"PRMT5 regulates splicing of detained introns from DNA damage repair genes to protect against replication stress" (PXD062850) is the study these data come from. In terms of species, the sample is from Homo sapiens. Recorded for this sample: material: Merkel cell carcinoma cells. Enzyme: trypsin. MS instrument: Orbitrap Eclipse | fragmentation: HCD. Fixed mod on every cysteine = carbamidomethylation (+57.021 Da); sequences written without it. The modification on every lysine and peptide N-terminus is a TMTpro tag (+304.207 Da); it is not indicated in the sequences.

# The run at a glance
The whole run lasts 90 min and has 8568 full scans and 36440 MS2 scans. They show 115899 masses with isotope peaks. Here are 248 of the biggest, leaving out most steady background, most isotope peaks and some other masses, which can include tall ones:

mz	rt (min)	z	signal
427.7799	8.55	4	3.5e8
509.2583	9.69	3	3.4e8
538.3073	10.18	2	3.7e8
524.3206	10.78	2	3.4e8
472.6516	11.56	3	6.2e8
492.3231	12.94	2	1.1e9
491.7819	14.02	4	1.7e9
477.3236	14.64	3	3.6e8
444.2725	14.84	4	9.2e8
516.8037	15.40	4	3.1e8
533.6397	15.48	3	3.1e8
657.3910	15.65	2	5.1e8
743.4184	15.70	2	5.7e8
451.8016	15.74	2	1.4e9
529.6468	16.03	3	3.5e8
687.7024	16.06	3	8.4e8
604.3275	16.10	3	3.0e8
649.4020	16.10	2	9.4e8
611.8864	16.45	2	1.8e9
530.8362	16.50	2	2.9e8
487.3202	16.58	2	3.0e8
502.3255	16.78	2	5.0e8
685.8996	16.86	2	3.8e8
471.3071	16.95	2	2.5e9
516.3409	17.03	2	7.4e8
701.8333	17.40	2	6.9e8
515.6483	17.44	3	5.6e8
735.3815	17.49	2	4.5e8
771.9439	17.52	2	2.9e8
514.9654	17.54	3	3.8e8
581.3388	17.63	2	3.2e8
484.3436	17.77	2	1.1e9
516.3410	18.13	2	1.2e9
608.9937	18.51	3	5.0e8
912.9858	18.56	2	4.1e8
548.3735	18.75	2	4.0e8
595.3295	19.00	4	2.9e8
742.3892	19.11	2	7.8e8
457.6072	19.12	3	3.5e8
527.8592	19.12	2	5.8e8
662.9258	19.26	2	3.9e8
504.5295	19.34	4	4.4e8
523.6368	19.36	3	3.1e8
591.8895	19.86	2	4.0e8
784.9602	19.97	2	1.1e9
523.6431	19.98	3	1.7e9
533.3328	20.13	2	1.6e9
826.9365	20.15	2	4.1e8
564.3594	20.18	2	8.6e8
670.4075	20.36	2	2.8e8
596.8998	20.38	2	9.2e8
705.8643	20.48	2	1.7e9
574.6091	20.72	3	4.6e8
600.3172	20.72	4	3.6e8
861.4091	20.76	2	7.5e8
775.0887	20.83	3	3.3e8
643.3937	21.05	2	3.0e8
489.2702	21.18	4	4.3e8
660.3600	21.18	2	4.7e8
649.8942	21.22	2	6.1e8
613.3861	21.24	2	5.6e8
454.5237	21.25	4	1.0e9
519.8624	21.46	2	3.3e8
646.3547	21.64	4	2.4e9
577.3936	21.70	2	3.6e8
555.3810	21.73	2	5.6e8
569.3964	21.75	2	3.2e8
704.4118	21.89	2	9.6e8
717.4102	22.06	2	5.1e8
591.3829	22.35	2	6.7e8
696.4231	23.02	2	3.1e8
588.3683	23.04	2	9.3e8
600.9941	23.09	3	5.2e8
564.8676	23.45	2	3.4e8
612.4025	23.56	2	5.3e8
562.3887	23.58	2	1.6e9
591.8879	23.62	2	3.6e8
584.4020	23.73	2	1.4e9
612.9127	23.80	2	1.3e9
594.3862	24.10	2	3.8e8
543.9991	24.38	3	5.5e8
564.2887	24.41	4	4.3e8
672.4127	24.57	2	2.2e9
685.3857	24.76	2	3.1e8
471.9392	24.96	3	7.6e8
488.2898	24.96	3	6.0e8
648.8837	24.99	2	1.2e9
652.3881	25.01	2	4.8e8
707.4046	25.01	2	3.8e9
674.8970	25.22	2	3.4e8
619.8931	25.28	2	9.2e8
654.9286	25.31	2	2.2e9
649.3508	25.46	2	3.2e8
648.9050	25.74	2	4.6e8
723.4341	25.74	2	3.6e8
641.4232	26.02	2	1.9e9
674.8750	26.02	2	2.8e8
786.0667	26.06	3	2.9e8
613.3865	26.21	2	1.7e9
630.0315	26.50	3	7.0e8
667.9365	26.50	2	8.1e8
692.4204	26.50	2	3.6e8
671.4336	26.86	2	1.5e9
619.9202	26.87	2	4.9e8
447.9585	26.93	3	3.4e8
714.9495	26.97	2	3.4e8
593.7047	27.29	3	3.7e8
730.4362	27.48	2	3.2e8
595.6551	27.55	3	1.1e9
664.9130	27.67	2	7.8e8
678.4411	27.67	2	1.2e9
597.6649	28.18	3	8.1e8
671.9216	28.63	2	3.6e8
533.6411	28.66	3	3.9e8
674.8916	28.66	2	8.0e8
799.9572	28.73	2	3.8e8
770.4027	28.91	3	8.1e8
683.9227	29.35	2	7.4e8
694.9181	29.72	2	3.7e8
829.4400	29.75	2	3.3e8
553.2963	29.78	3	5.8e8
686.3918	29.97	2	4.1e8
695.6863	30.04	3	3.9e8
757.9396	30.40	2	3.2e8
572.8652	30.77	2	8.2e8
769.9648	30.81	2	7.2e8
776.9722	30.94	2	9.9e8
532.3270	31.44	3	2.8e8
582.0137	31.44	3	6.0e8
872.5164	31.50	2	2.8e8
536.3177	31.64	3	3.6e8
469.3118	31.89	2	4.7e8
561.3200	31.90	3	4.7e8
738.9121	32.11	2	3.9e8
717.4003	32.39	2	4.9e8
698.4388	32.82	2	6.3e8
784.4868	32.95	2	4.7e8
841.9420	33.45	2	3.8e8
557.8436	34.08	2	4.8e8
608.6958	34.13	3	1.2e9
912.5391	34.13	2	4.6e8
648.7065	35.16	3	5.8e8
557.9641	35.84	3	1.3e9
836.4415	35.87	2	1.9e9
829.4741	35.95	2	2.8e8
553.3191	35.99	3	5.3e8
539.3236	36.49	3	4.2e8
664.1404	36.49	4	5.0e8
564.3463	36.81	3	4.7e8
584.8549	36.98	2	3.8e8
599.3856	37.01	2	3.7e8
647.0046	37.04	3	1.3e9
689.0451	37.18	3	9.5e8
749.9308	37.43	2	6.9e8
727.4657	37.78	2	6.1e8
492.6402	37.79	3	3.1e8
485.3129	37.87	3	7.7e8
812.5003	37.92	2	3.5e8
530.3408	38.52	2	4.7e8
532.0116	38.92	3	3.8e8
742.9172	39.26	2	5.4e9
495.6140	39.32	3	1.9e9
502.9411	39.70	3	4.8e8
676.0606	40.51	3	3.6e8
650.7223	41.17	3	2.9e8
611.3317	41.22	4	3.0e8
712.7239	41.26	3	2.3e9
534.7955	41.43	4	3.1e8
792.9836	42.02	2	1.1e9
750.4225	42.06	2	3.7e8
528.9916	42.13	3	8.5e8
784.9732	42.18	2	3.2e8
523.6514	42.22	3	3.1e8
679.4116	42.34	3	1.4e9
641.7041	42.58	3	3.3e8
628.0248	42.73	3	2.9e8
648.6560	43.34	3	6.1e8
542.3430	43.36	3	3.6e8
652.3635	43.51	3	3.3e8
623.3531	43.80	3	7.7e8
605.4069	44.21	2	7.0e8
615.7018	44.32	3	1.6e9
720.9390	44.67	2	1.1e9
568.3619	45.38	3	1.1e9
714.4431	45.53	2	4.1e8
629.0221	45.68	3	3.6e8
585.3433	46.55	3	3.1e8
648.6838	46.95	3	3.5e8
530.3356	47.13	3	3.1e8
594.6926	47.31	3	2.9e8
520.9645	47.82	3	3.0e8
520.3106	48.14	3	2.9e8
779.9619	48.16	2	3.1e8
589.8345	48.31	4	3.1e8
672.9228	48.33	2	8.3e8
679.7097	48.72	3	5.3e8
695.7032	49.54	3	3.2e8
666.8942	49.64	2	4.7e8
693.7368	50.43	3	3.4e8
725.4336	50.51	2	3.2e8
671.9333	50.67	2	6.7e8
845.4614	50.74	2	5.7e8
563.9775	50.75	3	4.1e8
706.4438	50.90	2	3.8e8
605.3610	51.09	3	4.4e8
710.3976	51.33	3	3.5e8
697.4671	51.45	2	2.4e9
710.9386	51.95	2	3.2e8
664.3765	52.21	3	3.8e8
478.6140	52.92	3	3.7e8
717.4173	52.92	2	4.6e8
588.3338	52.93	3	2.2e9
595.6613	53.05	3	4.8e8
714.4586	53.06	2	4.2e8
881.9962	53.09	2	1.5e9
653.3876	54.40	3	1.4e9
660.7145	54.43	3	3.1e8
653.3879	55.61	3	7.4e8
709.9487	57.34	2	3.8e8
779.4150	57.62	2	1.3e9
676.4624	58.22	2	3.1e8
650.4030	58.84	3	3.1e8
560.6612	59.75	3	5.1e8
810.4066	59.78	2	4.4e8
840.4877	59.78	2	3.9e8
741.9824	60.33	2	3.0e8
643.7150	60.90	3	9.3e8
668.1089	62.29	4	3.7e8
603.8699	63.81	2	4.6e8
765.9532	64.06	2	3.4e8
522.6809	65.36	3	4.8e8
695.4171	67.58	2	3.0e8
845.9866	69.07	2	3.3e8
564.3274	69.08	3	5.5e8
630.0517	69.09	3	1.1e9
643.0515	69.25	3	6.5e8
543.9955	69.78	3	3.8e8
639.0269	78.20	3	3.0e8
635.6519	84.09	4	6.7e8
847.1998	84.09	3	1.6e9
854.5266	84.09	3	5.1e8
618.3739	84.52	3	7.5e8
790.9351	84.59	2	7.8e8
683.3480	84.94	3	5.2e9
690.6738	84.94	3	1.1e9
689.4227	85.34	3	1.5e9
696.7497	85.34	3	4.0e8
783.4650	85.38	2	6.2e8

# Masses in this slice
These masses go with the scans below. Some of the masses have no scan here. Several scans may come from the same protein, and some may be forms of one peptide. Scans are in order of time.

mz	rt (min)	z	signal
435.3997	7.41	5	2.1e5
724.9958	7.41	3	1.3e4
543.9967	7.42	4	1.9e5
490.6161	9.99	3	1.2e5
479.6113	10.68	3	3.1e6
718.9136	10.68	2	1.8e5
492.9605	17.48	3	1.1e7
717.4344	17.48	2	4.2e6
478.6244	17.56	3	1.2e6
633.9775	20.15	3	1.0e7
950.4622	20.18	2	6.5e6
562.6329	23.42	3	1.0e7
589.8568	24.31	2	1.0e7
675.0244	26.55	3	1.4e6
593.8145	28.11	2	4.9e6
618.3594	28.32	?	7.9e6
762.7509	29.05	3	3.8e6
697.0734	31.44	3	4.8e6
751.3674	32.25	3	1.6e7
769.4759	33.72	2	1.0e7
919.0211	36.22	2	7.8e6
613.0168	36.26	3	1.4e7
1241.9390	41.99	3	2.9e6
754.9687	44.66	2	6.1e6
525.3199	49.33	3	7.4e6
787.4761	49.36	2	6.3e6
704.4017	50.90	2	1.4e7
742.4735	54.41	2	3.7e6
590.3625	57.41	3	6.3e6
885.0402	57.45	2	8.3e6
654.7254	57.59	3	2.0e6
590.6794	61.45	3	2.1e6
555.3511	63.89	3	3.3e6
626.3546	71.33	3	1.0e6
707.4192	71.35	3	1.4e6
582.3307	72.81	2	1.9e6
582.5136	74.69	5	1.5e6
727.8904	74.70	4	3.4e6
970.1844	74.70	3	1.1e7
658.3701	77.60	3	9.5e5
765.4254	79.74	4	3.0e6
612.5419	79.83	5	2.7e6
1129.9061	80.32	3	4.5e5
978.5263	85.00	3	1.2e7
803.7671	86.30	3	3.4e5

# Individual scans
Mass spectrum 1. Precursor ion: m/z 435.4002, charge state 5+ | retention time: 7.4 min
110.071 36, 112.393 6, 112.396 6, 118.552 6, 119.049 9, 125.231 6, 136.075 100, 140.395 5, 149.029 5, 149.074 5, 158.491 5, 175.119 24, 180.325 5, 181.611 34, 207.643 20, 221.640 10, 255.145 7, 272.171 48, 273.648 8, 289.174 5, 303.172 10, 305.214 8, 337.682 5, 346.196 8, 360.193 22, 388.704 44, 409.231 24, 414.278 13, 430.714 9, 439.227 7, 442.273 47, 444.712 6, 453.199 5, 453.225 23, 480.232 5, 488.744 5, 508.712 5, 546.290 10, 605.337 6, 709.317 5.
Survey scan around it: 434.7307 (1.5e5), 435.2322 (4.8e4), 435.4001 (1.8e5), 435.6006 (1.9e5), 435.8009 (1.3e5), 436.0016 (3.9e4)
Annotation:
| m/z | ion |
|---|---|
| 136.075 | Imm-Y |
| 272.171 | y2 |
| 442.273 | b1 |
| 388.704 | b4²⁺ |
| 110.071 | Imm-H |
| 409.231 | y3 |
| 175.119 | y1 |
| 453.225 | b5²⁺ |
| 360.193 | b3²⁺ |
| 414.278 | a1 |
| 221.640 | b1²⁺ |
| 303.172 | b2²⁺ |
| 546.290 | y4 |
| 273.648 | y4²⁺ |
| 305.214 | intact tag |
| 255.145 | y2-NH3 |
| 605.337 | b2 |
| 444.712 | b5-NH3²⁺ |
| 488.744 | b6²⁺ |
| 453.199 | y7²⁺ |
| 480.232 | b6-NH3²⁺ |
| 508.712 | y8-H2O²⁺ |
Sequence: HYNGEAYEDDEHHPR, 99%
Source protein: DnaJ homolog subfamily A member 1 (DNAJA1, P31689)

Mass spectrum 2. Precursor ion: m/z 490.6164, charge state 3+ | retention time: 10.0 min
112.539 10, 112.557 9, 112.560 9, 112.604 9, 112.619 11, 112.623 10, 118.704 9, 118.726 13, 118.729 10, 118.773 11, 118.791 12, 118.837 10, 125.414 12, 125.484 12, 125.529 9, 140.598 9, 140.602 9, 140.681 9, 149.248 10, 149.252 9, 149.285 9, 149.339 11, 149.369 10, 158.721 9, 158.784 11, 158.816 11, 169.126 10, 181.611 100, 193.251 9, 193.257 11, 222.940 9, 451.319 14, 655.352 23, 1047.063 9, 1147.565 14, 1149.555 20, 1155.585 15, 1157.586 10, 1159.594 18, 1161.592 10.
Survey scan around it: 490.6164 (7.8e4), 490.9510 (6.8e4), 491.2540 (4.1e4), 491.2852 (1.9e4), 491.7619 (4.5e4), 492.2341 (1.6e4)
Annotation: none made
Sequence: no peptide assigned

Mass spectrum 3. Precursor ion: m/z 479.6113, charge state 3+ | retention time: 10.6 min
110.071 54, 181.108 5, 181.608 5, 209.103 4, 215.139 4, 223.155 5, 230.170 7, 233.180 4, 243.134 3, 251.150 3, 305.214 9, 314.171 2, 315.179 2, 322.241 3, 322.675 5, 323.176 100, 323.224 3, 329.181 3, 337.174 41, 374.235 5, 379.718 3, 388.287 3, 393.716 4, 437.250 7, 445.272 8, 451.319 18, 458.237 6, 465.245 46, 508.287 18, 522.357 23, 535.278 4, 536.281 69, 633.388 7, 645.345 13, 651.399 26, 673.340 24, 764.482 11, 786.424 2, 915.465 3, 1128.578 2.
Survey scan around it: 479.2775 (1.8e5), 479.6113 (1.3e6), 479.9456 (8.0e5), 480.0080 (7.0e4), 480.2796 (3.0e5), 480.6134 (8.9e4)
Annotation:
| m/z | ion |
|---|---|
| 536.281 | b2 |
| 110.071 | Imm-H |
| 465.245 | b1 |
| 337.174 | b3²⁺ |
| 651.399 | y3 |
| 673.340 | b3 |
| 522.357 | y2 |
| 451.319 | y1 |
| 508.287 | a2 |
| 645.345 | a3 |
| 764.482 | y4 |
| 305.214 | intact tag |
| 437.250 | a1 |
| 633.388 | y3-H2O |
| 458.237 | b5²⁺ |
| 374.235 | y4-NH3²⁺ |
| 181.108 | internal AH-CO |
| 223.155 | internal HI-CO |
| 209.103 | internal AH |
| 215.139 | internal IE-CO |
| 393.716 | b4²⁺ |
| 915.465 | b5 |
| 251.150 | internal HI |
| 243.134 | internal IE |
| 786.424 | b4 |
| 314.171 | internal IEA |
Sequence: CAHIEAK, 99%
Source protein: Nucleosome assembly protein 1-like 4 (NAP1L4, Q99733)

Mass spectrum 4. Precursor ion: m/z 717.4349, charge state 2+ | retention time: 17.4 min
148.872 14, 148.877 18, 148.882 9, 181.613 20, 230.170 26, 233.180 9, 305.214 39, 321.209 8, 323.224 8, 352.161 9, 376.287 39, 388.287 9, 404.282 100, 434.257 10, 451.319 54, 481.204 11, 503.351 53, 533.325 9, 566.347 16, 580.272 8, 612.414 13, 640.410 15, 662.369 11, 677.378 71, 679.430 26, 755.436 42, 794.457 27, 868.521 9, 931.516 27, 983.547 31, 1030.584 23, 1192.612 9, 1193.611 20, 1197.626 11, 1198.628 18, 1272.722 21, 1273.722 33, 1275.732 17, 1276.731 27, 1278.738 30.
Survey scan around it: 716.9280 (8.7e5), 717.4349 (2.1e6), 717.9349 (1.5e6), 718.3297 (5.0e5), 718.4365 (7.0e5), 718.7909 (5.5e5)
Annotation:
| m/z | ion |
|---|---|
| 404.282 | b1 |
| 451.319 | y1 |
| 503.351 | b2 |
| 755.436 | b4 |
| 305.214 | intact tag |
| 376.287 | a1 |
| 983.547 | b6 |
| 794.457 | y4 |
| 931.516 | y5 |
| 679.430 | y3 |
| 1030.584 | y6 |
| 566.347 | y2 |
| 640.410 | b3 |
| 612.414 | a3 |
| 481.204 | internal HDLD |
| 352.161 | internal VHD |
| 868.521 | b5 |
Sequence: VVHDLDK, 99%
Source protein: Mitochondrial inner membrane protein OXA1L (OXA1L, Q15070)

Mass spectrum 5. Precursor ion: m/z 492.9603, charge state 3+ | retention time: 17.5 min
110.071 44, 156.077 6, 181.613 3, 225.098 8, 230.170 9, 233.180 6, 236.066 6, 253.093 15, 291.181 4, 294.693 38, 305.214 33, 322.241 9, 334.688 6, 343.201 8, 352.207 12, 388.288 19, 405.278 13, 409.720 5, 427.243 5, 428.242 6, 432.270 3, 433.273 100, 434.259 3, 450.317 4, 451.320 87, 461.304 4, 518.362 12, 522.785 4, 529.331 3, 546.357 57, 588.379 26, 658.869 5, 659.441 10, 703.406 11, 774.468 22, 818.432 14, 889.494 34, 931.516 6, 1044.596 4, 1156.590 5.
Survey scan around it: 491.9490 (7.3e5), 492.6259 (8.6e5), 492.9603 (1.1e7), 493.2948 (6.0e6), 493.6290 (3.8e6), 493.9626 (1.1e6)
Annotation:
| m/z | ion |
|---|---|
| 433.273 | b1 |
| 451.320 | y1 |
| 546.357 | b2 |
| 110.071 | Imm-H |
| 294.693 | y2²⁺ |
| 889.494 | b5 |
| 305.214 | intact tag |
| 588.379 | y2 |
| 774.468 | b4 |
| 253.093 | internal DH |
| 818.432 | y4 |
| 405.278 | a1 |
| 518.362 | a2 |
| 352.207 | y3²⁺ |
| 703.406 | y3 |
| 659.441 | b3 |
| 225.098 | internal DH-CO |
| 343.201 | y3-H2O²⁺ |
| 931.516 | y5 |
| 409.720 | y4²⁺ |
| 1044.596 | y6 |
| 529.331 | b2-NH3 |
Sequence: QLLDDHK, 99%
Source protein: Branched-chain alpha-ketoacid dehydrogenase kinase (BCKDK, O14874)

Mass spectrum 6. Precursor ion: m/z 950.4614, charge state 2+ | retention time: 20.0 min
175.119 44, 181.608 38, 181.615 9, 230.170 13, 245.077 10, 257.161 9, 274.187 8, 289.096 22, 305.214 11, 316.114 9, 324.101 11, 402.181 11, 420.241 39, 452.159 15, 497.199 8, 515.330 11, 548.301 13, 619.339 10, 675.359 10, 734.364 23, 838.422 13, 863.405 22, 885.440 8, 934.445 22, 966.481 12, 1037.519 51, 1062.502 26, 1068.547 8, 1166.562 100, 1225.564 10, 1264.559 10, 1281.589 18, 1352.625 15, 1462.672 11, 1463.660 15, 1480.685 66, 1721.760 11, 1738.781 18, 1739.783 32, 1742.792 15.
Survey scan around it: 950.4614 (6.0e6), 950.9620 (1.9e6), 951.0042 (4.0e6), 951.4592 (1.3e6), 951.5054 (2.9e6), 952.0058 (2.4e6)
Annotation:
| m/z | ion |
|---|---|
| 1166.562 | y9 |
| 1480.685 | y12 |
| 1037.519 | y8 |
| 175.119 | y1 |
| 420.241 | b1 |
| 1062.502 | b7 |
| 734.364 | b4 |
| 863.405 | b5 |
| 934.445 | b6 |
| 289.096 | internal CQ |
| 1281.589 | y10 |
| 1352.625 | y11 |
| 452.159 | internal QYC |
| 1463.660 | y12-NH3 |
| 548.301 | b2 |
| 838.422 | y6 |
| 966.481 | y7 |
| 324.101 | internal YC |
| 1462.672 | y12-H2O |
| 305.214 | intact tag |
| 402.181 | internal CQL |
| 515.330 | y4 |
| 1225.564 | b8 |
| 1264.559 | y10-NH3 |
| 675.359 | y5 |
| 245.077 | internal DE |
| 619.339 | b3 |
| 257.161 | y2-NH3 |
| 316.114 | internal ADE |
| 274.187 | y2 |
Sequence: DQADEAQYCQLVR, 99%
Source protein: Branched-chain alpha-ketoacid dehydrogenase kinase (BCKDK, O14874)

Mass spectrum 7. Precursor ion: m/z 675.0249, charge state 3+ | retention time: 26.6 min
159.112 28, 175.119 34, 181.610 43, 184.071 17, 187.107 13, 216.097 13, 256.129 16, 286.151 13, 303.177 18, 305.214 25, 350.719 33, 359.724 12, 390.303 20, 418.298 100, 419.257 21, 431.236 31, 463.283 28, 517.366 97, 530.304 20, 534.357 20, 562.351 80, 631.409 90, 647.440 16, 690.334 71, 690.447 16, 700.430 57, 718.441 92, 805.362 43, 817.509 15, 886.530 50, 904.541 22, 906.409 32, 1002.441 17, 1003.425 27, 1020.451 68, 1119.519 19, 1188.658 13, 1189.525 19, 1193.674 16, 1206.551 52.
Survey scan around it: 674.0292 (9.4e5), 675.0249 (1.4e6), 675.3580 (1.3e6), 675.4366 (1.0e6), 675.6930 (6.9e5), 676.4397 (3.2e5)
Annotation:
| m/z | ion |
|---|---|
| 418.298 | b1 |
| 517.366 | b2 |
| 718.441 | b4 |
| 631.409 | b3 |
| 690.334 | y5 |
| 1020.451 | y8 |
| 700.430 | b4-H2O |
| 1206.551 | y10 |
| 886.530 | b6-H2O |
| 805.362 | y6 |
| 175.119 | y1 |
| 906.409 | y7 |
| 431.236 | y3 |
| 159.112 | internal SV-CO |
| 1003.425 | y8-NH3 |
| 305.214 | intact tag |
| 904.541 | b6 |
| 390.303 | a1 |
| 530.304 | y4 |
| 1119.519 | y9 |
| 1189.525 | y10-NH3 |
| 303.177 | y2 |
| 1002.441 | y8-H2O |
| 690.447 | a4 |
| 817.509 | b5 |
| 187.107 | internal SV |
| 216.097 | internal NT |
| 286.151 | y2-NH3 |
Sequence: LVNSVSVNTDCVQQR, 99%
Source protein: NEDD4-binding protein 2 (N4BP2, Q86UW6)

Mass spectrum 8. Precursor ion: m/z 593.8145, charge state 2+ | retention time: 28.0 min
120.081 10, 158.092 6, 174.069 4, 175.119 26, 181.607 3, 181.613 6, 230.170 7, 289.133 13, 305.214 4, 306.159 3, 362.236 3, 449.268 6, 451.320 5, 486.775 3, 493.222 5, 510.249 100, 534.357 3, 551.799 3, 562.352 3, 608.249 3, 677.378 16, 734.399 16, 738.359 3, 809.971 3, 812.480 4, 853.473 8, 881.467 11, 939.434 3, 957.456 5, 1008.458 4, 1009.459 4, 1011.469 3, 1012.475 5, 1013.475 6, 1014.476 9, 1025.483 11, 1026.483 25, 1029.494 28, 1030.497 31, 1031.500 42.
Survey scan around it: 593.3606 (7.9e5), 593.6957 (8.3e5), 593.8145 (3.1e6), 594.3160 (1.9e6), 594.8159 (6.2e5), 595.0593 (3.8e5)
Annotation:
| m/z | ion |
|---|---|
| 510.249 | y4 |
| 175.119 | y1 |
| 677.378 | b4 |
| 734.399 | b5 |
| 289.133 | y2-NH3 |
| 881.467 | b6 |
| 120.081 | Imm-F |
| 853.473 | a6 |
| 158.092 | y1-NH3 |
| 449.268 | b2 |
| 493.222 | y4-NH3 |
| 305.214 | intact tag |
| 562.352 | b3 |
| 362.236 | b1 |
| 608.249 | y5-NH3 |
| 306.159 | y2 |
| 534.357 | a3 |
| 738.359 | y6 |
Sequence: GSLDGFMR, 99%
Source protein: A-kinase anchor protein 8 (AKAP8, O43823)

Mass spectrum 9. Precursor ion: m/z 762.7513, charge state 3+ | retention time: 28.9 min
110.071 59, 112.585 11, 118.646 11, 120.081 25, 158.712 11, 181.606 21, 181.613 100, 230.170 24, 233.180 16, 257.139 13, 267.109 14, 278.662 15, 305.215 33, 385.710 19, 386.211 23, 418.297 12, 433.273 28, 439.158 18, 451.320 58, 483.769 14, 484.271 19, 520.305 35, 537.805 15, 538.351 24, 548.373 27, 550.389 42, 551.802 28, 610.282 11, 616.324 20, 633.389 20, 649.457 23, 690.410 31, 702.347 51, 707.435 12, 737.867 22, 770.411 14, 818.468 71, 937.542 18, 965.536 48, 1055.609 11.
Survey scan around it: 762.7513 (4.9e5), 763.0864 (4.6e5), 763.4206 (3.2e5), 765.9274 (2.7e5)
Annotation:
| m/z | ion |
|---|---|
| 818.468 | b5 |
| 110.071 | Imm-H |
| 451.320 | y1 |
| 702.347 | b10²⁺ |
| 965.536 | b6 |
| 550.389 | y2 |
| 520.305 | b2 |
| 305.215 | intact tag |
| 690.410 | b4 |
| 551.802 | b7²⁺ |
| 433.273 | b1 |
| 120.081 | Imm-F |
| 649.457 | y3 |
| 737.867 | b11²⁺ |
| 616.324 | b8²⁺ |
| 633.389 | b3 |
| 439.158 | internal HEGD |
| 937.542 | a6 |
| 267.109 | internal HE |
| 1055.609 | y7 |
Sequence: QSIGQFHEGDAYVVK, 99%
Source protein: Supervillin (SVIL, O95425)

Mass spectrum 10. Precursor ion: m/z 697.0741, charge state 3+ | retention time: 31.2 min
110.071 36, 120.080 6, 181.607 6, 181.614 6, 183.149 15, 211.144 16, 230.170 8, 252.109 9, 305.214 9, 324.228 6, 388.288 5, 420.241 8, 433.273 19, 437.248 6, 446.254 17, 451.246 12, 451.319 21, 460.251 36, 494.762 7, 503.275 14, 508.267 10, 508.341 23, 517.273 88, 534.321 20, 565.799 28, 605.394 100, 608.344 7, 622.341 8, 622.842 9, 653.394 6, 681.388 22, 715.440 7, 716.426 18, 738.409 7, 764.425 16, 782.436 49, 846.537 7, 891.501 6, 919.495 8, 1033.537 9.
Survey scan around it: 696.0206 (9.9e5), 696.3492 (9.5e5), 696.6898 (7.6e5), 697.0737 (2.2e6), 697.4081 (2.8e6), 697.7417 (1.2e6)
Annotation:
| m/z | ion |
|---|---|
| 605.394 | y3 |
| 517.273 | b6²⁺ |
| 782.436 | b4 |
| 460.251 | b5²⁺ |
| 110.071 | Imm-H |
| 565.799 | b7²⁺ |
| 508.341 | y2 |
| 681.388 | b3 |
| 451.319 | y1 |
| 534.321 | b2 |
| 433.273 | b1 |
| 716.426 | y4-NH3 |
| 764.425 | b4-H2O |
| 211.144 | internal PL |
| 183.149 | internal PL-CO |
| 451.246 | b5-H2O²⁺ |
| 508.267 | b6-H2O²⁺ |
| 305.214 | intact tag |
| 1033.537 | b6 |
| 622.842 | b8²⁺ 13C |
| 252.109 | internal HN |
| 622.341 | b8²⁺ |
| 919.495 | b5 |
| 715.440 | y4-H2O |
| 846.537 | y5 |
| 891.501 | a5 |
| 120.080 | Imm-F |
| 324.228 | internal PLL |
| 653.394 | a3 |
Sequence: QTFTHNPLLQPGK, 99%
Source protein: Mitochondrial inner membrane protein OXA1L (OXA1L, Q15070)

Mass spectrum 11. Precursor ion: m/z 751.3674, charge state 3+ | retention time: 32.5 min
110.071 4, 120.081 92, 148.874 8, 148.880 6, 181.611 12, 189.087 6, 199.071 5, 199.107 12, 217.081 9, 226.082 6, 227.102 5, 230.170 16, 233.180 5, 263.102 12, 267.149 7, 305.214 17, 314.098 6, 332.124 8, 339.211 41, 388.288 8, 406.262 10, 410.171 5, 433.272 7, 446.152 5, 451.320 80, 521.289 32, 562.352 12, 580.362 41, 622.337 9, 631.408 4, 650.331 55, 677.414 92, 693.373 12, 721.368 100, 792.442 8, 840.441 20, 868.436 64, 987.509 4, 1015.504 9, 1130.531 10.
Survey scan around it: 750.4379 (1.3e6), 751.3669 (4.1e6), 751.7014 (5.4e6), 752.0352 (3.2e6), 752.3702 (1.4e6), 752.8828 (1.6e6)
Annotation:
| m/z | ion |
|---|---|
| 721.368 | b4 |
| 677.414 | y3 |
| 120.081 | Imm-F |
| 451.320 | y1 |
| 868.436 | b5 |
| 650.331 | b3 |
| 339.211 | y3²⁺ |
| 580.362 | y2 |
| 521.289 | b2 |
| 840.441 | a5 |
| 305.214 | intact tag |
| 562.352 | y2-H2O |
| 263.102 | internal FD |
| 693.373 | a4 |
| 199.107 | internal PE-CO |
| 406.262 | b1 |
| 1130.531 | b7 |
| 622.337 | a3 |
| 217.081 | internal SE |
| 1015.504 | b6 |
| 792.442 | y4 |
| 189.087 | internal SE-CO |
| 227.102 | internal PE |
| 446.152 | internal DSEN |
| 410.171 | internal FFD |
| 199.071 | internal SE-H2O |
| 987.509 | a6 |
Sequence: TDEAFFDSENDPEK, 99%
Source protein: HEAT repeat-containing protein 1 (HEATR1, Q9H583)

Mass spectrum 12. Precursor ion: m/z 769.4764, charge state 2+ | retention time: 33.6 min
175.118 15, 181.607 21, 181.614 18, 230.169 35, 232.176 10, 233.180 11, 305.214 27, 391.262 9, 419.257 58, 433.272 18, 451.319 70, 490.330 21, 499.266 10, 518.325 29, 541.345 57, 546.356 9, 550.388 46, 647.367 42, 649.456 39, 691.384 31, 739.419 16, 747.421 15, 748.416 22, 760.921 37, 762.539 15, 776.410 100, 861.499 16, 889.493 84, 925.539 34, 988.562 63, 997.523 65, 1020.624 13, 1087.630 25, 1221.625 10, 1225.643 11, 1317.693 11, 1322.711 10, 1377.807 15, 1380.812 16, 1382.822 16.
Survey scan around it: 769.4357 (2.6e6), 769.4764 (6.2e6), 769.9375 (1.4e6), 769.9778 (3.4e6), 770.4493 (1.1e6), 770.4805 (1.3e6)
Annotation:
| m/z | ion |
|---|---|
| 776.410 | b4 |
| 889.493 | b5 |
| 451.319 | y1 |
| 988.562 | b6 |
| 419.257 | b1 |
| 550.388 | y2 |
| 647.367 | b3 |
| 649.456 | y3 |
| 518.325 | b2 |
| 305.214 | intact tag |
| 1087.630 | b7 |
| 748.416 | a4 |
| 490.330 | a2 |
| 861.499 | a5 |
| 762.539 | y4 |
| 1020.624 | y6 |
| 391.262 | a1 |
Sequence: NVEEIVVK, 99%
Source protein: HEAT repeat-containing protein 1 (HEATR1, Q9H583) (or a close relative)

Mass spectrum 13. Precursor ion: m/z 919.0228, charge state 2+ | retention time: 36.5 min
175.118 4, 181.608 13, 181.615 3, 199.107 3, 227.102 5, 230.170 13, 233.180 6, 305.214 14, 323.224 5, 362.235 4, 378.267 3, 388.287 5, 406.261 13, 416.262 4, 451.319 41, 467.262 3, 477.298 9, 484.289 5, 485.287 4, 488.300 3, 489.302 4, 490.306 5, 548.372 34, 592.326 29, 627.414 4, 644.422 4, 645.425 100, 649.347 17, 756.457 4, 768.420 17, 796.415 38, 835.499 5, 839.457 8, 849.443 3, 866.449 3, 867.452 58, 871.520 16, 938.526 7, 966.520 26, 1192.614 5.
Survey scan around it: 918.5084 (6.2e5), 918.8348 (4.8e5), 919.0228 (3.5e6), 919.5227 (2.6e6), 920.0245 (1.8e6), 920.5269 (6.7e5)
Annotation:
| m/z | ion |
|---|---|
| 645.425 | y3 |
| 867.452 | b6 |
| 451.319 | y1 |
| 796.415 | b5 |
| 548.372 | y2 |
| 592.326 | b3 |
| 966.520 | b7 |
| 649.347 | b4 |
| 768.420 | a5 |
| 871.520 | y5 |
| 305.214 | intact tag |
| 406.261 | b1 |
| 477.298 | b2 |
| 839.457 | a6 |
| 938.526 | a7 |
| 1192.614 | b9 |
| 227.102 | internal PE |
| 756.457 | y4-H2O |
| 627.414 | y3-H2O |
| 378.267 | a1 |
| 199.107 | internal PE-CO |
| 849.443 | b6-H2O |
Sequence: TADGFAVPEPPK, 99%
Source protein: ATP-dependent RNA helicase DDX42 (DDX42, Q86XP3)

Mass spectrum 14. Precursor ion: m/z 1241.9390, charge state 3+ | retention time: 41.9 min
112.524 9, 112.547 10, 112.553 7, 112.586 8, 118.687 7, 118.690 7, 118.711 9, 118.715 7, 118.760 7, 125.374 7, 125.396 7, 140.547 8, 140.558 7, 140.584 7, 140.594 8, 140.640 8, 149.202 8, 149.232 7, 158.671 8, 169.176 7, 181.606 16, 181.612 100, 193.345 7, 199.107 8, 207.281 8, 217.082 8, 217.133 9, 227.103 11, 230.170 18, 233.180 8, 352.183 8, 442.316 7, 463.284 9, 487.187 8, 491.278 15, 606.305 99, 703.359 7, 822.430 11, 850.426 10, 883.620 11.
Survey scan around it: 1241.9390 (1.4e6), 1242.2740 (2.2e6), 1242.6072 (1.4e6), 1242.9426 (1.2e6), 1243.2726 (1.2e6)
Annotation:
| m/z | ion |
|---|---|
| 606.305 | b3 |
| 491.278 | b2 |
| 883.620 | y2 |
| 822.430 | a5 |
| 850.426 | b5 |
| 463.284 | a2 |
| 487.187 | internal PEME |
| 442.316 | y2²⁺ |
| 703.359 | b4 |
Sequence: GEDPFTSETVDPEMEGDDNLGGEDKK, 60%; anything else, 40%
Source protein: A-kinase anchor protein 8 (AKAP8, O43823), if the peptide is right

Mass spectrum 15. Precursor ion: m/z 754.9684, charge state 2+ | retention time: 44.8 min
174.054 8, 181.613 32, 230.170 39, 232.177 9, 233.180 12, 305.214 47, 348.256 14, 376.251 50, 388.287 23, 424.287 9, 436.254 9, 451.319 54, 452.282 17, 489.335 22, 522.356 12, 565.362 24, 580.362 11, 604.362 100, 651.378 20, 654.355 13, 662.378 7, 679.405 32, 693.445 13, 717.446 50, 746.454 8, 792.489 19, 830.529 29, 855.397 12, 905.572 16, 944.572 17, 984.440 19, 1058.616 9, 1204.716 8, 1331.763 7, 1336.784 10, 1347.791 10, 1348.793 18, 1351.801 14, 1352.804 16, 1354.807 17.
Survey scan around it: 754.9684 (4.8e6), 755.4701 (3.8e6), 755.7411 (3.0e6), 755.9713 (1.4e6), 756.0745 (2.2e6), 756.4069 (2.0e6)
Annotation:
| m/z | ion |
|---|---|
| 604.362 | b3 |
| 451.319 | y1 |
| 376.251 | b1 |
| 717.446 | b4 |
| 305.214 | intact tag |
| 679.405 | y3 |
| 830.529 | b5 |
| 565.362 | y2 |
| 489.335 | b2 |
| 792.489 | y4 |
| 944.572 | b6 |
| 905.572 | y5 |
| 348.256 | a1 |
| 1058.616 | b7 |
| 746.454 | prec-NH3²⁺ |
| 662.378 | y3-NH3 |
Sequence: ALDLLNNK, 99%
Source protein: HEAT repeat-containing protein 1 (HEATR1, Q9H583)

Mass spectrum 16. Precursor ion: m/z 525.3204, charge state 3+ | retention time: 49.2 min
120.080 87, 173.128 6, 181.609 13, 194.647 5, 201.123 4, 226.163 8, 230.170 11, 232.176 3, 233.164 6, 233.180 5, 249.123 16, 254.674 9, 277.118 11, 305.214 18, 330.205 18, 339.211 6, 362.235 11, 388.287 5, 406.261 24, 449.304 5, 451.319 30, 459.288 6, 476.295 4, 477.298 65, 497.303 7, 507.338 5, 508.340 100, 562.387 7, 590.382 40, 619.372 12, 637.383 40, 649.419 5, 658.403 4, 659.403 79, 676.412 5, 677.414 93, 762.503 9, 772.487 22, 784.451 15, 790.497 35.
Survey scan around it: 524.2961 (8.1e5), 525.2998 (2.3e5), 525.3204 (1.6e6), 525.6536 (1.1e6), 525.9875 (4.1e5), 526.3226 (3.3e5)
Annotation:
| m/z | ion |
|---|---|
| 508.340 | y2 |
| 677.414 | b4 |
| 120.080 | Imm-F |
| 659.403 | b4-H2O |
| 477.298 | b2 |
| 590.382 | b3 |
| 637.383 | y3 |
| 790.497 | b5 |
| 451.319 | y1 |
| 406.261 | b1 |
| 772.487 | b5-H2O |
| 305.214 | intact tag |
| 249.123 | internal FE-CO |
| 784.451 | y4 |
| 619.372 | y3-H2O |
| 277.118 | internal FE |
| 762.503 | a5 |
| 254.674 | y2²⁺ |
| 226.163 | y1²⁺ |
| 562.387 | a3 |
| 173.128 | internal IS-CO |
| 459.288 | b2-H2O |
| 449.304 | a2 |
| 649.419 | a4 |
| 201.123 | internal IS |
Sequence: TAISLFEGK, 99%
Source protein: Actin-related protein 8 (ACTR8, Q9H981)

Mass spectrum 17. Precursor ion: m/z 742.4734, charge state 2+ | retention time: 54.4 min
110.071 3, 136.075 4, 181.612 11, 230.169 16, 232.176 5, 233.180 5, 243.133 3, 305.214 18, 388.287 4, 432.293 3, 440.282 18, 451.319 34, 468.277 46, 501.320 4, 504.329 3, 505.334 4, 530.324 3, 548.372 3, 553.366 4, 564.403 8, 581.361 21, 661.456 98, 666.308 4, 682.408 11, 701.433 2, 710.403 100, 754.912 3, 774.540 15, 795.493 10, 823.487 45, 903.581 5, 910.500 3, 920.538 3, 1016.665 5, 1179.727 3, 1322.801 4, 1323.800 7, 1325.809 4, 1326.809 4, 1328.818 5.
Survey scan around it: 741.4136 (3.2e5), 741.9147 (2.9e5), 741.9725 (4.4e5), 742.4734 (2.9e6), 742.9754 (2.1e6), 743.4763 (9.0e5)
Annotation:
| m/z | ion |
|---|---|
| 710.403 | b3 |
| 661.456 | y3 |
| 468.277 | b1 |
| 823.487 | b4 |
| 451.319 | y1 |
| 581.361 | b2 |
| 305.214 | intact tag |
| 440.282 | a1 |
| 774.540 | y4 |
| 682.408 | a3 |
| 795.493 | a4 |
| 564.403 | y2 |
| 1016.665 | y6 |
| 903.581 | y5 |
| 136.075 | Imm-Y |
| 553.366 | a2 |
| 243.133 | internal LE |
| 920.538 | b5 |
Sequence: YLEIPLK, 99%
Source protein: Actin-related protein 8 (ACTR8, Q9H981)

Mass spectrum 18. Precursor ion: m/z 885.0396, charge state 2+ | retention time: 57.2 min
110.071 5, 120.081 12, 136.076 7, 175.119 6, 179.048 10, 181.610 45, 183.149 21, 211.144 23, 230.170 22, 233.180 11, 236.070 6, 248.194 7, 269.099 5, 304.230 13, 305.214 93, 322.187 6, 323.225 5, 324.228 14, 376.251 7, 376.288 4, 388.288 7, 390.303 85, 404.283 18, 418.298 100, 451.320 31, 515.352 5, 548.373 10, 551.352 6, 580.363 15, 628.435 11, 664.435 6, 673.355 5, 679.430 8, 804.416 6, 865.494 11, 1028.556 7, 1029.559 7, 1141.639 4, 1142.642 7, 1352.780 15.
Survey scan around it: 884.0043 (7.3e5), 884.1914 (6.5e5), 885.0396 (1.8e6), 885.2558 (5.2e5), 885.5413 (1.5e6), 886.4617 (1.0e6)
Annotation:
| m/z | ion |
|---|---|
| 418.298 | b1 |
| 305.214 | intact tag |
| 390.303 | a1 |
| 451.320 | y1 |
| 211.144 | internal PI |
| 183.149 | internal PI-CO |
| 580.363 | y2 |
| 324.228 | internal PIL |
| 628.435 | b3 |
| 865.494 | y5 |
| 679.430 | y3 |
| 1029.559 | y6 13C |
| 136.076 | Imm-Y |
| 1028.556 | y6 |
| 515.352 | b2 |
| 673.355 | internal PILYGE |
| 1141.639 | y7 |
Sequence: IPILYGEVEK, 99%
Source protein: Methionine adenosyltransferase 2 subunit beta (MAT2B, Q9NZL9)

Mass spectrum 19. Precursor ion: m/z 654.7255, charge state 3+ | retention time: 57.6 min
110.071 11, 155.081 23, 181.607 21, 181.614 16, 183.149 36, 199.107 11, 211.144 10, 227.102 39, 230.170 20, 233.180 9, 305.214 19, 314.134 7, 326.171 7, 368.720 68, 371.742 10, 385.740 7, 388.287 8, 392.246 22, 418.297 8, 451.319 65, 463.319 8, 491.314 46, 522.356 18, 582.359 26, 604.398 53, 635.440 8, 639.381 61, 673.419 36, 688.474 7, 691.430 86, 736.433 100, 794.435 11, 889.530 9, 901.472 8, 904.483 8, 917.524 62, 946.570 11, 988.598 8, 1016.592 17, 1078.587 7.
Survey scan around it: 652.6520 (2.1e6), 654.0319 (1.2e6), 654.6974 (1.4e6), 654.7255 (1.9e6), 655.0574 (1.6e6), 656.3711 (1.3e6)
Annotation:
| m/z | ion |
|---|---|
| 736.433 | y4 |
| 691.430 | b4 |
| 368.720 | y4²⁺ |
| 451.319 | y1 |
| 917.524 | b6 |
| 639.381 | y3 |
| 604.398 | b3 |
| 491.314 | b2 |
| 227.102 | internal PE |
| 183.149 | internal PL-CO |
| 673.419 | b4-H2O |
| 582.359 | y2 |
| 155.081 | internal PG |
| 392.246 | b1 |
| 305.214 | intact tag |
| 1016.592 | b7 |
| 946.570 | y6 |
| 199.107 | internal PE-CO |
| 211.144 | internal PL |
| 889.530 | a6 |
| 463.319 | a2 |
| 988.598 | a7 |
| 314.134 | internal SPE |
| 326.171 | internal PEV |
Sequence: SVLSPEVPLPGMK, 99%
Source protein: Dedicator of cytokinesis protein 7 (DOCK7, Q96N67)

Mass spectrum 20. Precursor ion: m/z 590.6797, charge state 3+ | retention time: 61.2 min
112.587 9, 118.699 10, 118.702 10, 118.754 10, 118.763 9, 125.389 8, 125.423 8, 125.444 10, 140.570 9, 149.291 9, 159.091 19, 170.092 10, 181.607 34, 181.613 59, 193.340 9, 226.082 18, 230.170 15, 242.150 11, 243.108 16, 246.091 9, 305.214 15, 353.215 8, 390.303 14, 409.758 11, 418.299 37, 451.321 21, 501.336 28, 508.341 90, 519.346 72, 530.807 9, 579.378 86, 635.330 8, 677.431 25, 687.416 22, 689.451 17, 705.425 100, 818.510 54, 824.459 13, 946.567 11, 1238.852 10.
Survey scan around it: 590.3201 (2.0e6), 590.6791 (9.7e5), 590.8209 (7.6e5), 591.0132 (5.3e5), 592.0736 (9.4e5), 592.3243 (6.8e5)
Annotation:
| m/z | ion |
|---|---|
| 705.425 | b3 |
| 508.341 | y2 |
| 579.378 | y3 |
| 519.346 | b2 |
| 818.510 | b4 |
| 418.299 | b1 |
| 501.336 | b2-H2O |
| 677.431 | a3 |
| 687.416 | b3-H2O |
| 451.321 | y1 |
| 159.091 | Imm-W |
| 243.108 | internal QN |
| 305.214 | intact tag |
| 390.303 | a1 |
| 824.459 | y5 |
| 242.150 | internal LQ |
| 946.567 | b5 |
| 246.091 | internal NM |
Sequence: LTWLQNMAGK, 99%
Source protein: Dedicator of cytokinesis protein 7 (DOCK7, Q96N67) (or a close relative)

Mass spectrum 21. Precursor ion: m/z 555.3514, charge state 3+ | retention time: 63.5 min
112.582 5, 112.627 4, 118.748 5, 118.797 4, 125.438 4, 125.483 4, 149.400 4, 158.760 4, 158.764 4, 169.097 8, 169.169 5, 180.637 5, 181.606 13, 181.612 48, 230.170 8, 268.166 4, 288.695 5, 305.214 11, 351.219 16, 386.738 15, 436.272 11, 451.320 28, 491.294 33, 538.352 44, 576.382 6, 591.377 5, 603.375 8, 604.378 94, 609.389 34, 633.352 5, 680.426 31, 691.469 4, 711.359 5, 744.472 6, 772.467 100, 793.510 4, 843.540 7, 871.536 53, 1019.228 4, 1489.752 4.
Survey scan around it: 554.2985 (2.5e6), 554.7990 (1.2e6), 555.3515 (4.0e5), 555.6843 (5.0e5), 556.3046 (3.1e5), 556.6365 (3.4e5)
Annotation:
| m/z | ion |
|---|---|
| 772.467 | b4 |
| 604.378 | b2 |
| 871.536 | b5 |
| 538.352 | y2 |
| 609.389 | y3 |
| 491.294 | b1 |
| 680.426 | y4 |
| 451.320 | y1 |
| 305.214 | intact tag |
| 169.097 | internal PA |
| 843.540 | a5 |
| 744.472 | a4 |
| 576.382 | a2 |
| 591.377 | y3-H2O |
| 793.510 | y5 |
| 268.166 | internal PAV |
Sequence: WLPAVIAASK, 99%
Source protein: Ubiquitin-like modifier-activating enzyme ATG7 (ATG7, O95352)

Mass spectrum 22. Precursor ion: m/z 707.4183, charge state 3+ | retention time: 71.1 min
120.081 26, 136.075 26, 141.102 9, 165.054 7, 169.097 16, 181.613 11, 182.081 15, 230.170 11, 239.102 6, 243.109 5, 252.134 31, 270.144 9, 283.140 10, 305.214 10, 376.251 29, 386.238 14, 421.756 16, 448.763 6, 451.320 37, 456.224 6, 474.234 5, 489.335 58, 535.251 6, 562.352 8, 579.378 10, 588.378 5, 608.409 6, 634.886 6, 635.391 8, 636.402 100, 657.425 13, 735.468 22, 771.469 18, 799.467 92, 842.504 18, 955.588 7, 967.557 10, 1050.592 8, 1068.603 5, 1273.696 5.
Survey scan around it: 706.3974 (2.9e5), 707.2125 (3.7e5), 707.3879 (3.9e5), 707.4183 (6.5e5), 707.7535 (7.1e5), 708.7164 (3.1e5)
Annotation:
| m/z | ion |
|---|---|
| 636.402 | b3 |
| 799.467 | b4 |
| 489.335 | b2 |
| 451.320 | y1 |
| 252.134 | internal PAT-H2O |
| 376.251 | b1 |
| 120.081 | Imm-F |
| 136.075 | Imm-Y |
| 735.468 | y4 |
| 771.469 | a4 |
| 169.097 | internal PA |
| 967.557 | b6 |
| 305.214 | intact tag |
| 579.378 | y2 |
| 270.144 | internal PAT |
| 141.102 | internal PA-CO |
| 562.352 | y2-NH3 |
| 1050.592 | b7-H2O |
| 608.409 | a3 |
| 474.234 | internal PATFG |
| 1068.603 | b7 |
Sequence: ALFYPATFGIVGQK, 99%
Source protein: Actin-related protein 8 (ACTR8, Q9H981)

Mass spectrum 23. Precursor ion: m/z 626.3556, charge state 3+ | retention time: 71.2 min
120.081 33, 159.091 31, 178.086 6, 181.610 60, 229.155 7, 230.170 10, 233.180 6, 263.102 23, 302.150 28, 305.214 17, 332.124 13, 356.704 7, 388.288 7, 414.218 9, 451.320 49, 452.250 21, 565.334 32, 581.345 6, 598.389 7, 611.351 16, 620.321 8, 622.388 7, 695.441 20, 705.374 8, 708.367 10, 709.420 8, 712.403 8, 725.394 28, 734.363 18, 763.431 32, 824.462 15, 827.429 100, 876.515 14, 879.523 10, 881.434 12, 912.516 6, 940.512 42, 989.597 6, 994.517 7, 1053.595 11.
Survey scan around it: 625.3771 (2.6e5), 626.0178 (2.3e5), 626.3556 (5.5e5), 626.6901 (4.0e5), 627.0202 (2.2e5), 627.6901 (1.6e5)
Annotation:
| m/z | ion |
|---|---|
| 827.429 | b4 |
| 451.320 | y1 |
| 940.512 | b5 |
| 120.081 | Imm-F |
| 565.334 | b2 |
| 763.431 | b4-CH4SO |
| 725.394 | y3 |
| 263.102 | internal FD |
| 452.250 | b1 |
| 305.214 | intact tag |
| 611.351 | y2 |
| 824.462 | y4 |
| 876.515 | b5-CH4SO |
| 1053.595 | b6 |
| 708.367 | y3-NH3 |
| 712.403 | b3 |
| 912.516 | a5 |
| 989.597 | b6-CH4SO |
Sequence: M[+15.9949]LFDLLVNCK, 99%
Source protein: HEAT repeat-containing protein 1 (HEATR1, Q9H583)

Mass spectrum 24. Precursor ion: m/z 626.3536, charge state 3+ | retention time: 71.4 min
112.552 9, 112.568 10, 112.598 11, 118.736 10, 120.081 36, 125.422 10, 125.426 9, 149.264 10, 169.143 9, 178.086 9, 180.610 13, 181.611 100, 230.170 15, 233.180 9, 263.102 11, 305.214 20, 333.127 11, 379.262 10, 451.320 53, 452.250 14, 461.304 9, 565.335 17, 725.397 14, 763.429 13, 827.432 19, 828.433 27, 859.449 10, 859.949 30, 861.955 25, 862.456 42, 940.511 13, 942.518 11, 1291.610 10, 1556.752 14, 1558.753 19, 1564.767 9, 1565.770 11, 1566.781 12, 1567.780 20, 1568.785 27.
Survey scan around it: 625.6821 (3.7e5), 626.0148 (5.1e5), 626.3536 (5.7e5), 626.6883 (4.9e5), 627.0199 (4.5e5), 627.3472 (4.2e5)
Same precursor as scan 23 and at about the same time. The peaks in common include scan 23's b1, b2, b4, b5, y1 and y3.
Annotation:
| m/z | ion |
|---|---|
| 451.320 | y1 |
| 120.081 | Imm-F |
| 305.214 | intact tag |
| 827.432 | b4 |
| 565.335 | b2 |
| 725.397 | y3 |
| 452.250 | b1 |
| 940.511 | b5 |
| 763.429 | b4-CH4SO |
Sequence: M[+15.9949]LFDLLVNCK, 98%
Source protein: HEAT repeat-containing protein 1 (HEATR1, Q9H583)

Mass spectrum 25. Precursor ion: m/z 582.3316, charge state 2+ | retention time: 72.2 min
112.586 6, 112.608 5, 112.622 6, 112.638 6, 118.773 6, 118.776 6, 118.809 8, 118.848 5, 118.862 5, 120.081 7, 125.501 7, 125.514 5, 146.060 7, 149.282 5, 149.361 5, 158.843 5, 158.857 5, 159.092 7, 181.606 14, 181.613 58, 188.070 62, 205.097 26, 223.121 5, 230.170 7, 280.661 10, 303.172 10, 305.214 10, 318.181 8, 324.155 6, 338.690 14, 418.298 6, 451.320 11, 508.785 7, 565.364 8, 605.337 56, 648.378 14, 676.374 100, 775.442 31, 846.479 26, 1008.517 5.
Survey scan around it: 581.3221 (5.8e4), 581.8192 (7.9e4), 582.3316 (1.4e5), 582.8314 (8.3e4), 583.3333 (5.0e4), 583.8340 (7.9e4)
Annotation:
| m/z | ion |
|---|---|
| 676.374 | b3 |
| 605.337 | b2 |
| 775.442 | b4 |
| 205.097 | y1 |
| 846.479 | b5 |
| 648.378 | a3 |
| 305.214 | intact tag |
| 318.181 | y2 |
| 159.092 | Imm-W |
Sequence: WNAVALW, 98%
Source protein: E3 ubiquitin-protein ligase RBX1 (RBX1, P62877)

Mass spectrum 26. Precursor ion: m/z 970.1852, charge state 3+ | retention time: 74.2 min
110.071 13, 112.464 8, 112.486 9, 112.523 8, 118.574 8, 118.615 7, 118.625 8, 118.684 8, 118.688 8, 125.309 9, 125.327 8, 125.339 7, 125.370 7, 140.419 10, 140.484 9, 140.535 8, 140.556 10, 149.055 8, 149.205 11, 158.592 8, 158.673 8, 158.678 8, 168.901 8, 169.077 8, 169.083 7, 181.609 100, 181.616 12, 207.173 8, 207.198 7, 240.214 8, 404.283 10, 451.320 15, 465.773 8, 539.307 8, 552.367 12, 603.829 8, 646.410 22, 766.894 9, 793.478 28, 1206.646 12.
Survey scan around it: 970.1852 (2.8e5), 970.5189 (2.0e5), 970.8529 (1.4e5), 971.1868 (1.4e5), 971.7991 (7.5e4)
Annotation:
| m/z | ion |
|---|---|
| 793.478 | b4 |
| 646.410 | b3 |
| 451.320 | y1 |
| 110.071 | Imm-H |
| 552.367 | y2 |
| 1206.646 | b7 |
| 404.283 | b1 |
| 766.894 | b10²⁺ |
| 603.829 | b7²⁺ |
| 465.773 | b5²⁺ |
| 539.307 | b6²⁺ |
Sequence: VLEFHFEPNDYFTNSVLTK, 99%
Source protein: Nucleosome assembly protein 1-like 4 (NAP1L4, Q99733)

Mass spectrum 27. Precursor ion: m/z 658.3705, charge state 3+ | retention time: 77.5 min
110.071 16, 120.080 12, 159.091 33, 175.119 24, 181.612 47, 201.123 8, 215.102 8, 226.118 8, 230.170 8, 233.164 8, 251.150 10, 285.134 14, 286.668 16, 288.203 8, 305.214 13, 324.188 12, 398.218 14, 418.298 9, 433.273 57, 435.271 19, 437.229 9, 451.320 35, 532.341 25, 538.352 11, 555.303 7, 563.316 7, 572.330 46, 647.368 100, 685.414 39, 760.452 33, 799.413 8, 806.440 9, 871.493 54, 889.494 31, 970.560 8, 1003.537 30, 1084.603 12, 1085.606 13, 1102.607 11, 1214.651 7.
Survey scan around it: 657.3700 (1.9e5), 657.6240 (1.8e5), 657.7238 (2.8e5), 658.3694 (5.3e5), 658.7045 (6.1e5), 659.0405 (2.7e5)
Annotation:
| m/z | ion |
|---|---|
| 647.368 | b3 |
| 433.273 | b1 |
| 871.493 | y6 |
| 572.330 | y4 |
| 685.414 | y5 |
| 760.452 | b4 |
| 159.091 | Imm-W |
| 889.494 | b5 |
| 1003.537 | b6 |
| 532.341 | b2 |
| 175.119 | y1 |
| 435.271 | y3 |
| 110.071 | Imm-H |
| 286.668 | y4²⁺ |
| 285.134 | internal HF |
| 398.218 | internal LHF |
| 305.214 | intact tag |
| 1085.606 | y8 13C |
| 120.080 | Imm-F |
| 1084.603 | y8 |
| 1102.607 | b7 |
| 251.150 | internal LH |
| 437.229 | internal WLH |
| 288.203 | y2 |
| 970.560 | y7 |
| 215.102 | internal VD |
| 555.303 | y4-NH3 |
Sequence: QVDLENVWLHFIR, 99%
Source protein: Procollagen-lysine,2-oxoglutarate 5-dioxygenase 2 (PLOD2, O00469)

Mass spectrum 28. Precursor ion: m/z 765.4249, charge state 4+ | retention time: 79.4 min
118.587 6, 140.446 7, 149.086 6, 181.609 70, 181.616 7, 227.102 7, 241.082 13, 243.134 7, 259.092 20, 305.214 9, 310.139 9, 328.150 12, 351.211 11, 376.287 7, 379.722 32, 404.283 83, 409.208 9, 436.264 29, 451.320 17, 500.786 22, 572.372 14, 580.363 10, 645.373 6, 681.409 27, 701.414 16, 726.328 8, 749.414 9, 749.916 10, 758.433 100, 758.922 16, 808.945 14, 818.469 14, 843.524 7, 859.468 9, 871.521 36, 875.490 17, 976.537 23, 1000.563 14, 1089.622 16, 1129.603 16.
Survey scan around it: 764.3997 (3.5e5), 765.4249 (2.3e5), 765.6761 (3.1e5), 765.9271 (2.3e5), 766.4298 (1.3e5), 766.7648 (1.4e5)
Annotation:
| m/z | ion |
|---|---|
| 758.433 | b5 |
| 404.283 | b1 |
| 871.521 | b6 |
| 681.409 | y3 |
| 976.537 | y6 |
| 259.092 | internal EE |
| 451.320 | y1 |
| 875.490 | y5 |
| 701.414 | b4 |
| 1129.603 | b8 |
| 1089.622 | y7 |
| 818.469 | y4 |
| 808.945 | y12²⁺ |
| 1000.563 | b7 |
| 572.372 | b3 |
| 241.082 | internal EE-H2O |
| 328.150 | internal TPE |
| 580.363 | y2 |
| 749.916 | y11-H2O²⁺ 13C |
| 749.414 | y11-H2O²⁺ |
| 859.468 | y13²⁺ |
| 310.139 | internal TPE-H2O |
| 305.214 | intact tag |
| 227.102 | internal PE |
| 376.287 | a1 |
| 843.524 | a6 |
| 243.134 | internal LE |
| 645.373 | y9²⁺ |
Sequence: VPAEGLEEVLTTPETVLTGHTEK, 99%
Source protein: Coronin-7 (CORO7, P57737)

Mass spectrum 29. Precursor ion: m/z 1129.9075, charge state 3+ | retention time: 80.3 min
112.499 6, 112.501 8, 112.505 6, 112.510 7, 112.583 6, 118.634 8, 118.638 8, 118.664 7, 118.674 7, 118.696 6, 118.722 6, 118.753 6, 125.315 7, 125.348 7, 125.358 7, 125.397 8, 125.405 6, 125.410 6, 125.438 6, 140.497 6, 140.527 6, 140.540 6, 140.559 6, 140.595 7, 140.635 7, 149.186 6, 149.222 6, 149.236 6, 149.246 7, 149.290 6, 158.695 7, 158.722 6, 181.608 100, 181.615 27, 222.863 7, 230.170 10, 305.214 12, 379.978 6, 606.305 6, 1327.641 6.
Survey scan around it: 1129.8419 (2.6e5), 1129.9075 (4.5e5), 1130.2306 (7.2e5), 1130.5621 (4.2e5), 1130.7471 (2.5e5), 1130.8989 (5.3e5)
Annotation: none made
Sequence: unknown

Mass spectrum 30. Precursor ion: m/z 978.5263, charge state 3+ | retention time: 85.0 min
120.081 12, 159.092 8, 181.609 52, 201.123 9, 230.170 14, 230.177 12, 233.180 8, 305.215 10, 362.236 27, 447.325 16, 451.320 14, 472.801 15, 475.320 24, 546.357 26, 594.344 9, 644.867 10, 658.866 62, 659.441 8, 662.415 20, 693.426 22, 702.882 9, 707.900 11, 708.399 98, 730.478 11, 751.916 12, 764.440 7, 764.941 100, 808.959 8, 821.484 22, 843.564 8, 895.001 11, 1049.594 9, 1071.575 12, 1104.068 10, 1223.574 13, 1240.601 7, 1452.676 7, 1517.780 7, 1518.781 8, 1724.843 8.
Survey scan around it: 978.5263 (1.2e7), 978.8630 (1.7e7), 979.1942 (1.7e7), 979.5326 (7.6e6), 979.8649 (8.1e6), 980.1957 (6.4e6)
Annotation:
| m/z | ion |
|---|---|
| 362.236 | b1 |
| 546.357 | b3 |
| 475.320 | b2 |
| 693.426 | b4 |
| 662.415 | y3 |
| 447.325 | a2 |
| 451.320 | y1 |
| 120.081 | Imm-F |
| 305.215 | intact tag |
| 1049.594 | b7 |
| 159.092 | Imm-W |
Sequence: GLAFIQDPDGYWIEILNPNK and a sodium ion in place of a proton (+21.982 Da), position not fixed by the fragments, 40%; anything else, 60%
Source protein: Lactoylglutathione lyase (GLO1, Q04760), if the peptide is right

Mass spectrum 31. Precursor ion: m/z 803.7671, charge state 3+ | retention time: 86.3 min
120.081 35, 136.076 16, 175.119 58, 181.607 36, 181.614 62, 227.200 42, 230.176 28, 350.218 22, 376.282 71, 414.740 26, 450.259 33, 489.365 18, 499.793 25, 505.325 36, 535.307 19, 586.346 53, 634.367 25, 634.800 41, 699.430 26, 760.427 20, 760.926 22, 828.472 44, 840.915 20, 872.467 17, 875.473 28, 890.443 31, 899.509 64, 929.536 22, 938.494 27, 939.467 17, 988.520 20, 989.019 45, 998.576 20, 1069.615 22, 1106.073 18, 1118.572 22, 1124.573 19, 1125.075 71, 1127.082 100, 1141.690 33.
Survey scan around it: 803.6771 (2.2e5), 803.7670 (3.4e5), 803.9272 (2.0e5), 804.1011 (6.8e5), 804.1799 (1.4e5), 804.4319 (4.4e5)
Annotation:
| m/z | ion |
|---|---|
| 175.119 | y1 |
| 989.019 | y19²⁺ 13C |
| 1141.690 | y11 |
| 890.443 | b5 |
| 760.926 | y15²⁺ 13C |
| 929.536 | y9 |
| 760.427 | y15²⁺ |
| 988.520 | y19²⁺ |
| 535.307 | b2 |
Sequence: ETPEEVAADVLAEVITAAVR with a sodium ion in place of a proton (+21.982 Da); the site is not settled, 40%; anything else, 60%
Source protein: A-kinase anchor protein 8 (AKAP8, O43823), if the peptide is right

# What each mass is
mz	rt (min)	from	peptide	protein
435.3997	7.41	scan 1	HYNGEAYEDDEHHPR	DNAJA1
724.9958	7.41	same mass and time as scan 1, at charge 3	HYNGEAYEDDEHHPR	DNAJA1
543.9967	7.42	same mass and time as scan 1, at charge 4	HYNGEAYEDDEHHPR	DNAJA1
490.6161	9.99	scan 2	not assigned	-
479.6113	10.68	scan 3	CAHIEAK	NAP1L4
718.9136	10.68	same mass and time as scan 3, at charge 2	CAHIEAK	NAP1L4
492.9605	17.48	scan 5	QLLDDHK	BCKDK
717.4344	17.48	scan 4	VVHDLDK	OXA1L
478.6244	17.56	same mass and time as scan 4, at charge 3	VVHDLDK	OXA1L
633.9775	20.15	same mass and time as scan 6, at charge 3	DQADEAQYCQLVR	BCKDK
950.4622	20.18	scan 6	DQADEAQYCQLVR	BCKDK
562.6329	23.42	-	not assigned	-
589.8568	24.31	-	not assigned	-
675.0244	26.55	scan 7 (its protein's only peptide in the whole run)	LVNSVSVNTDCVQQR	N4BP2 (rests on one peptide)
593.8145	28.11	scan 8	GSLDGFMR	AKAP8
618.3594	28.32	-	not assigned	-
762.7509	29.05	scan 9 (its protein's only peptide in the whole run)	QSIGQFHEGDAYVVK	SVIL (rests on one peptide)
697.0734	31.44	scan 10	QTFTHNPLLQPGK	OXA1L
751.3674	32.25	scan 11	TDEAFFDSENDPEK	HEATR1
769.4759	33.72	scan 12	NVEEIVVK	HEATR1 (or a close relative)
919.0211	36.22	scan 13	TADGFAVPEPPK	DDX42
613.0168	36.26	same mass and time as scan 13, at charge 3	TADGFAVPEPPK	DDX42
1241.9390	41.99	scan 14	GEDPFTSETVDPEMEGDDNLGGEDKK (uncertain)	AKAP8, if the peptide is right
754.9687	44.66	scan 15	ALDLLNNK	HEATR1
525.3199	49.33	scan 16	TAISLFEGK	ACTR8
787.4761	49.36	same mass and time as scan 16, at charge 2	TAISLFEGK	ACTR8
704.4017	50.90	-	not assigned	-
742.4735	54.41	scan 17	YLEIPLK	ACTR8
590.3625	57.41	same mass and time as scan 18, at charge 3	IPILYGEVEK	MAT2B
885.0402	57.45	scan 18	IPILYGEVEK	MAT2B
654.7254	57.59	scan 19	SVLSPEVPLPGMK	DOCK7
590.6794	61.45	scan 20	LTWLQNMAGK	DOCK7 (or a close relative)
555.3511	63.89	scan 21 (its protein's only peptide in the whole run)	WLPAVIAASK	ATG7 (rests on one peptide)
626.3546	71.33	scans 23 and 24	M[+15.9949]LFDLLVNCK	HEATR1
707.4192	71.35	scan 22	ALFYPATFGIVGQK	ACTR8
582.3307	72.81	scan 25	WNAVALW	RBX1
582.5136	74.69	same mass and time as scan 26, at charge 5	VLEFHFEPNDYFTNSVLTK	NAP1L4
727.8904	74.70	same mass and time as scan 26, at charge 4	VLEFHFEPNDYFTNSVLTK	NAP1L4
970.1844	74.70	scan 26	VLEFHFEPNDYFTNSVLTK	NAP1L4
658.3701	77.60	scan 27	QVDLENVWLHFIR	PLOD2
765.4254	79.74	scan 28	VPAEGLEEVLTTPETVLTGHTEK	CORO7
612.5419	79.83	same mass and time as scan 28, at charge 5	VPAEGLEEVLTTPETVLTGHTEK	CORO7
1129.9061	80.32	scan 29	not assigned	-
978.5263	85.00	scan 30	GLAFIQDPDGYWIEILNPNK + a sodium ion in place of a proton (+21.982 Da) (site open) (only a guess)	GLO1, if the peptide is right
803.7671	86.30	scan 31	ETPEEVAADVLAEVITAAVR with a sodium ion in place of a proton (+21.982 Da) (unlocalised) (only a guess)	AKAP8, if the peptide is right

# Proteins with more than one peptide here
- Scans 3 and 26: 2 peptides of Nucleosome assembly protein 1-like 4 (NAP1L4, Q99733). These scans cover residues 77-83 and 205-223 of its 375 residues.
- Scans 4 and 10: 2 peptides of Mitochondrial inner membrane protein OXA1L (OXA1L, Q15070). These scans cover residues 348-354 and 399-411 of its 435 residues.
- Scans 5 and 6: 2 peptides of Branched-chain alpha-ketoacid dehydrogenase kinase (BCKDK, O14874). These scans cover residues 144-163 of its 412 residues.
- Scans 11, 12, 15, 23 and 24: 4 peptides of HEAT repeat-containing protein 1 (HEATR1, Q9H583). These scans cover residues 1130-1139, 1371-1378, 1619-1626 and 1974-1987 of its 2144 residues. 1 of the peptides could also come from a close relative.
- Scans 16, 17 and 22: 3 peptides of Actin-related protein 8 (ACTR8, Q9H981). These scans cover residues 219-225, 391-404 and 499-507 of its 624 residues.
- Scans 19 and 20: 2 peptides of Dedicator of cytokinesis protein 7 (DOCK7, Q96N67). These scans cover residues 699-711 and 1688-1697 of its 2140 residues. 1 of the peptides could also come from a close relative.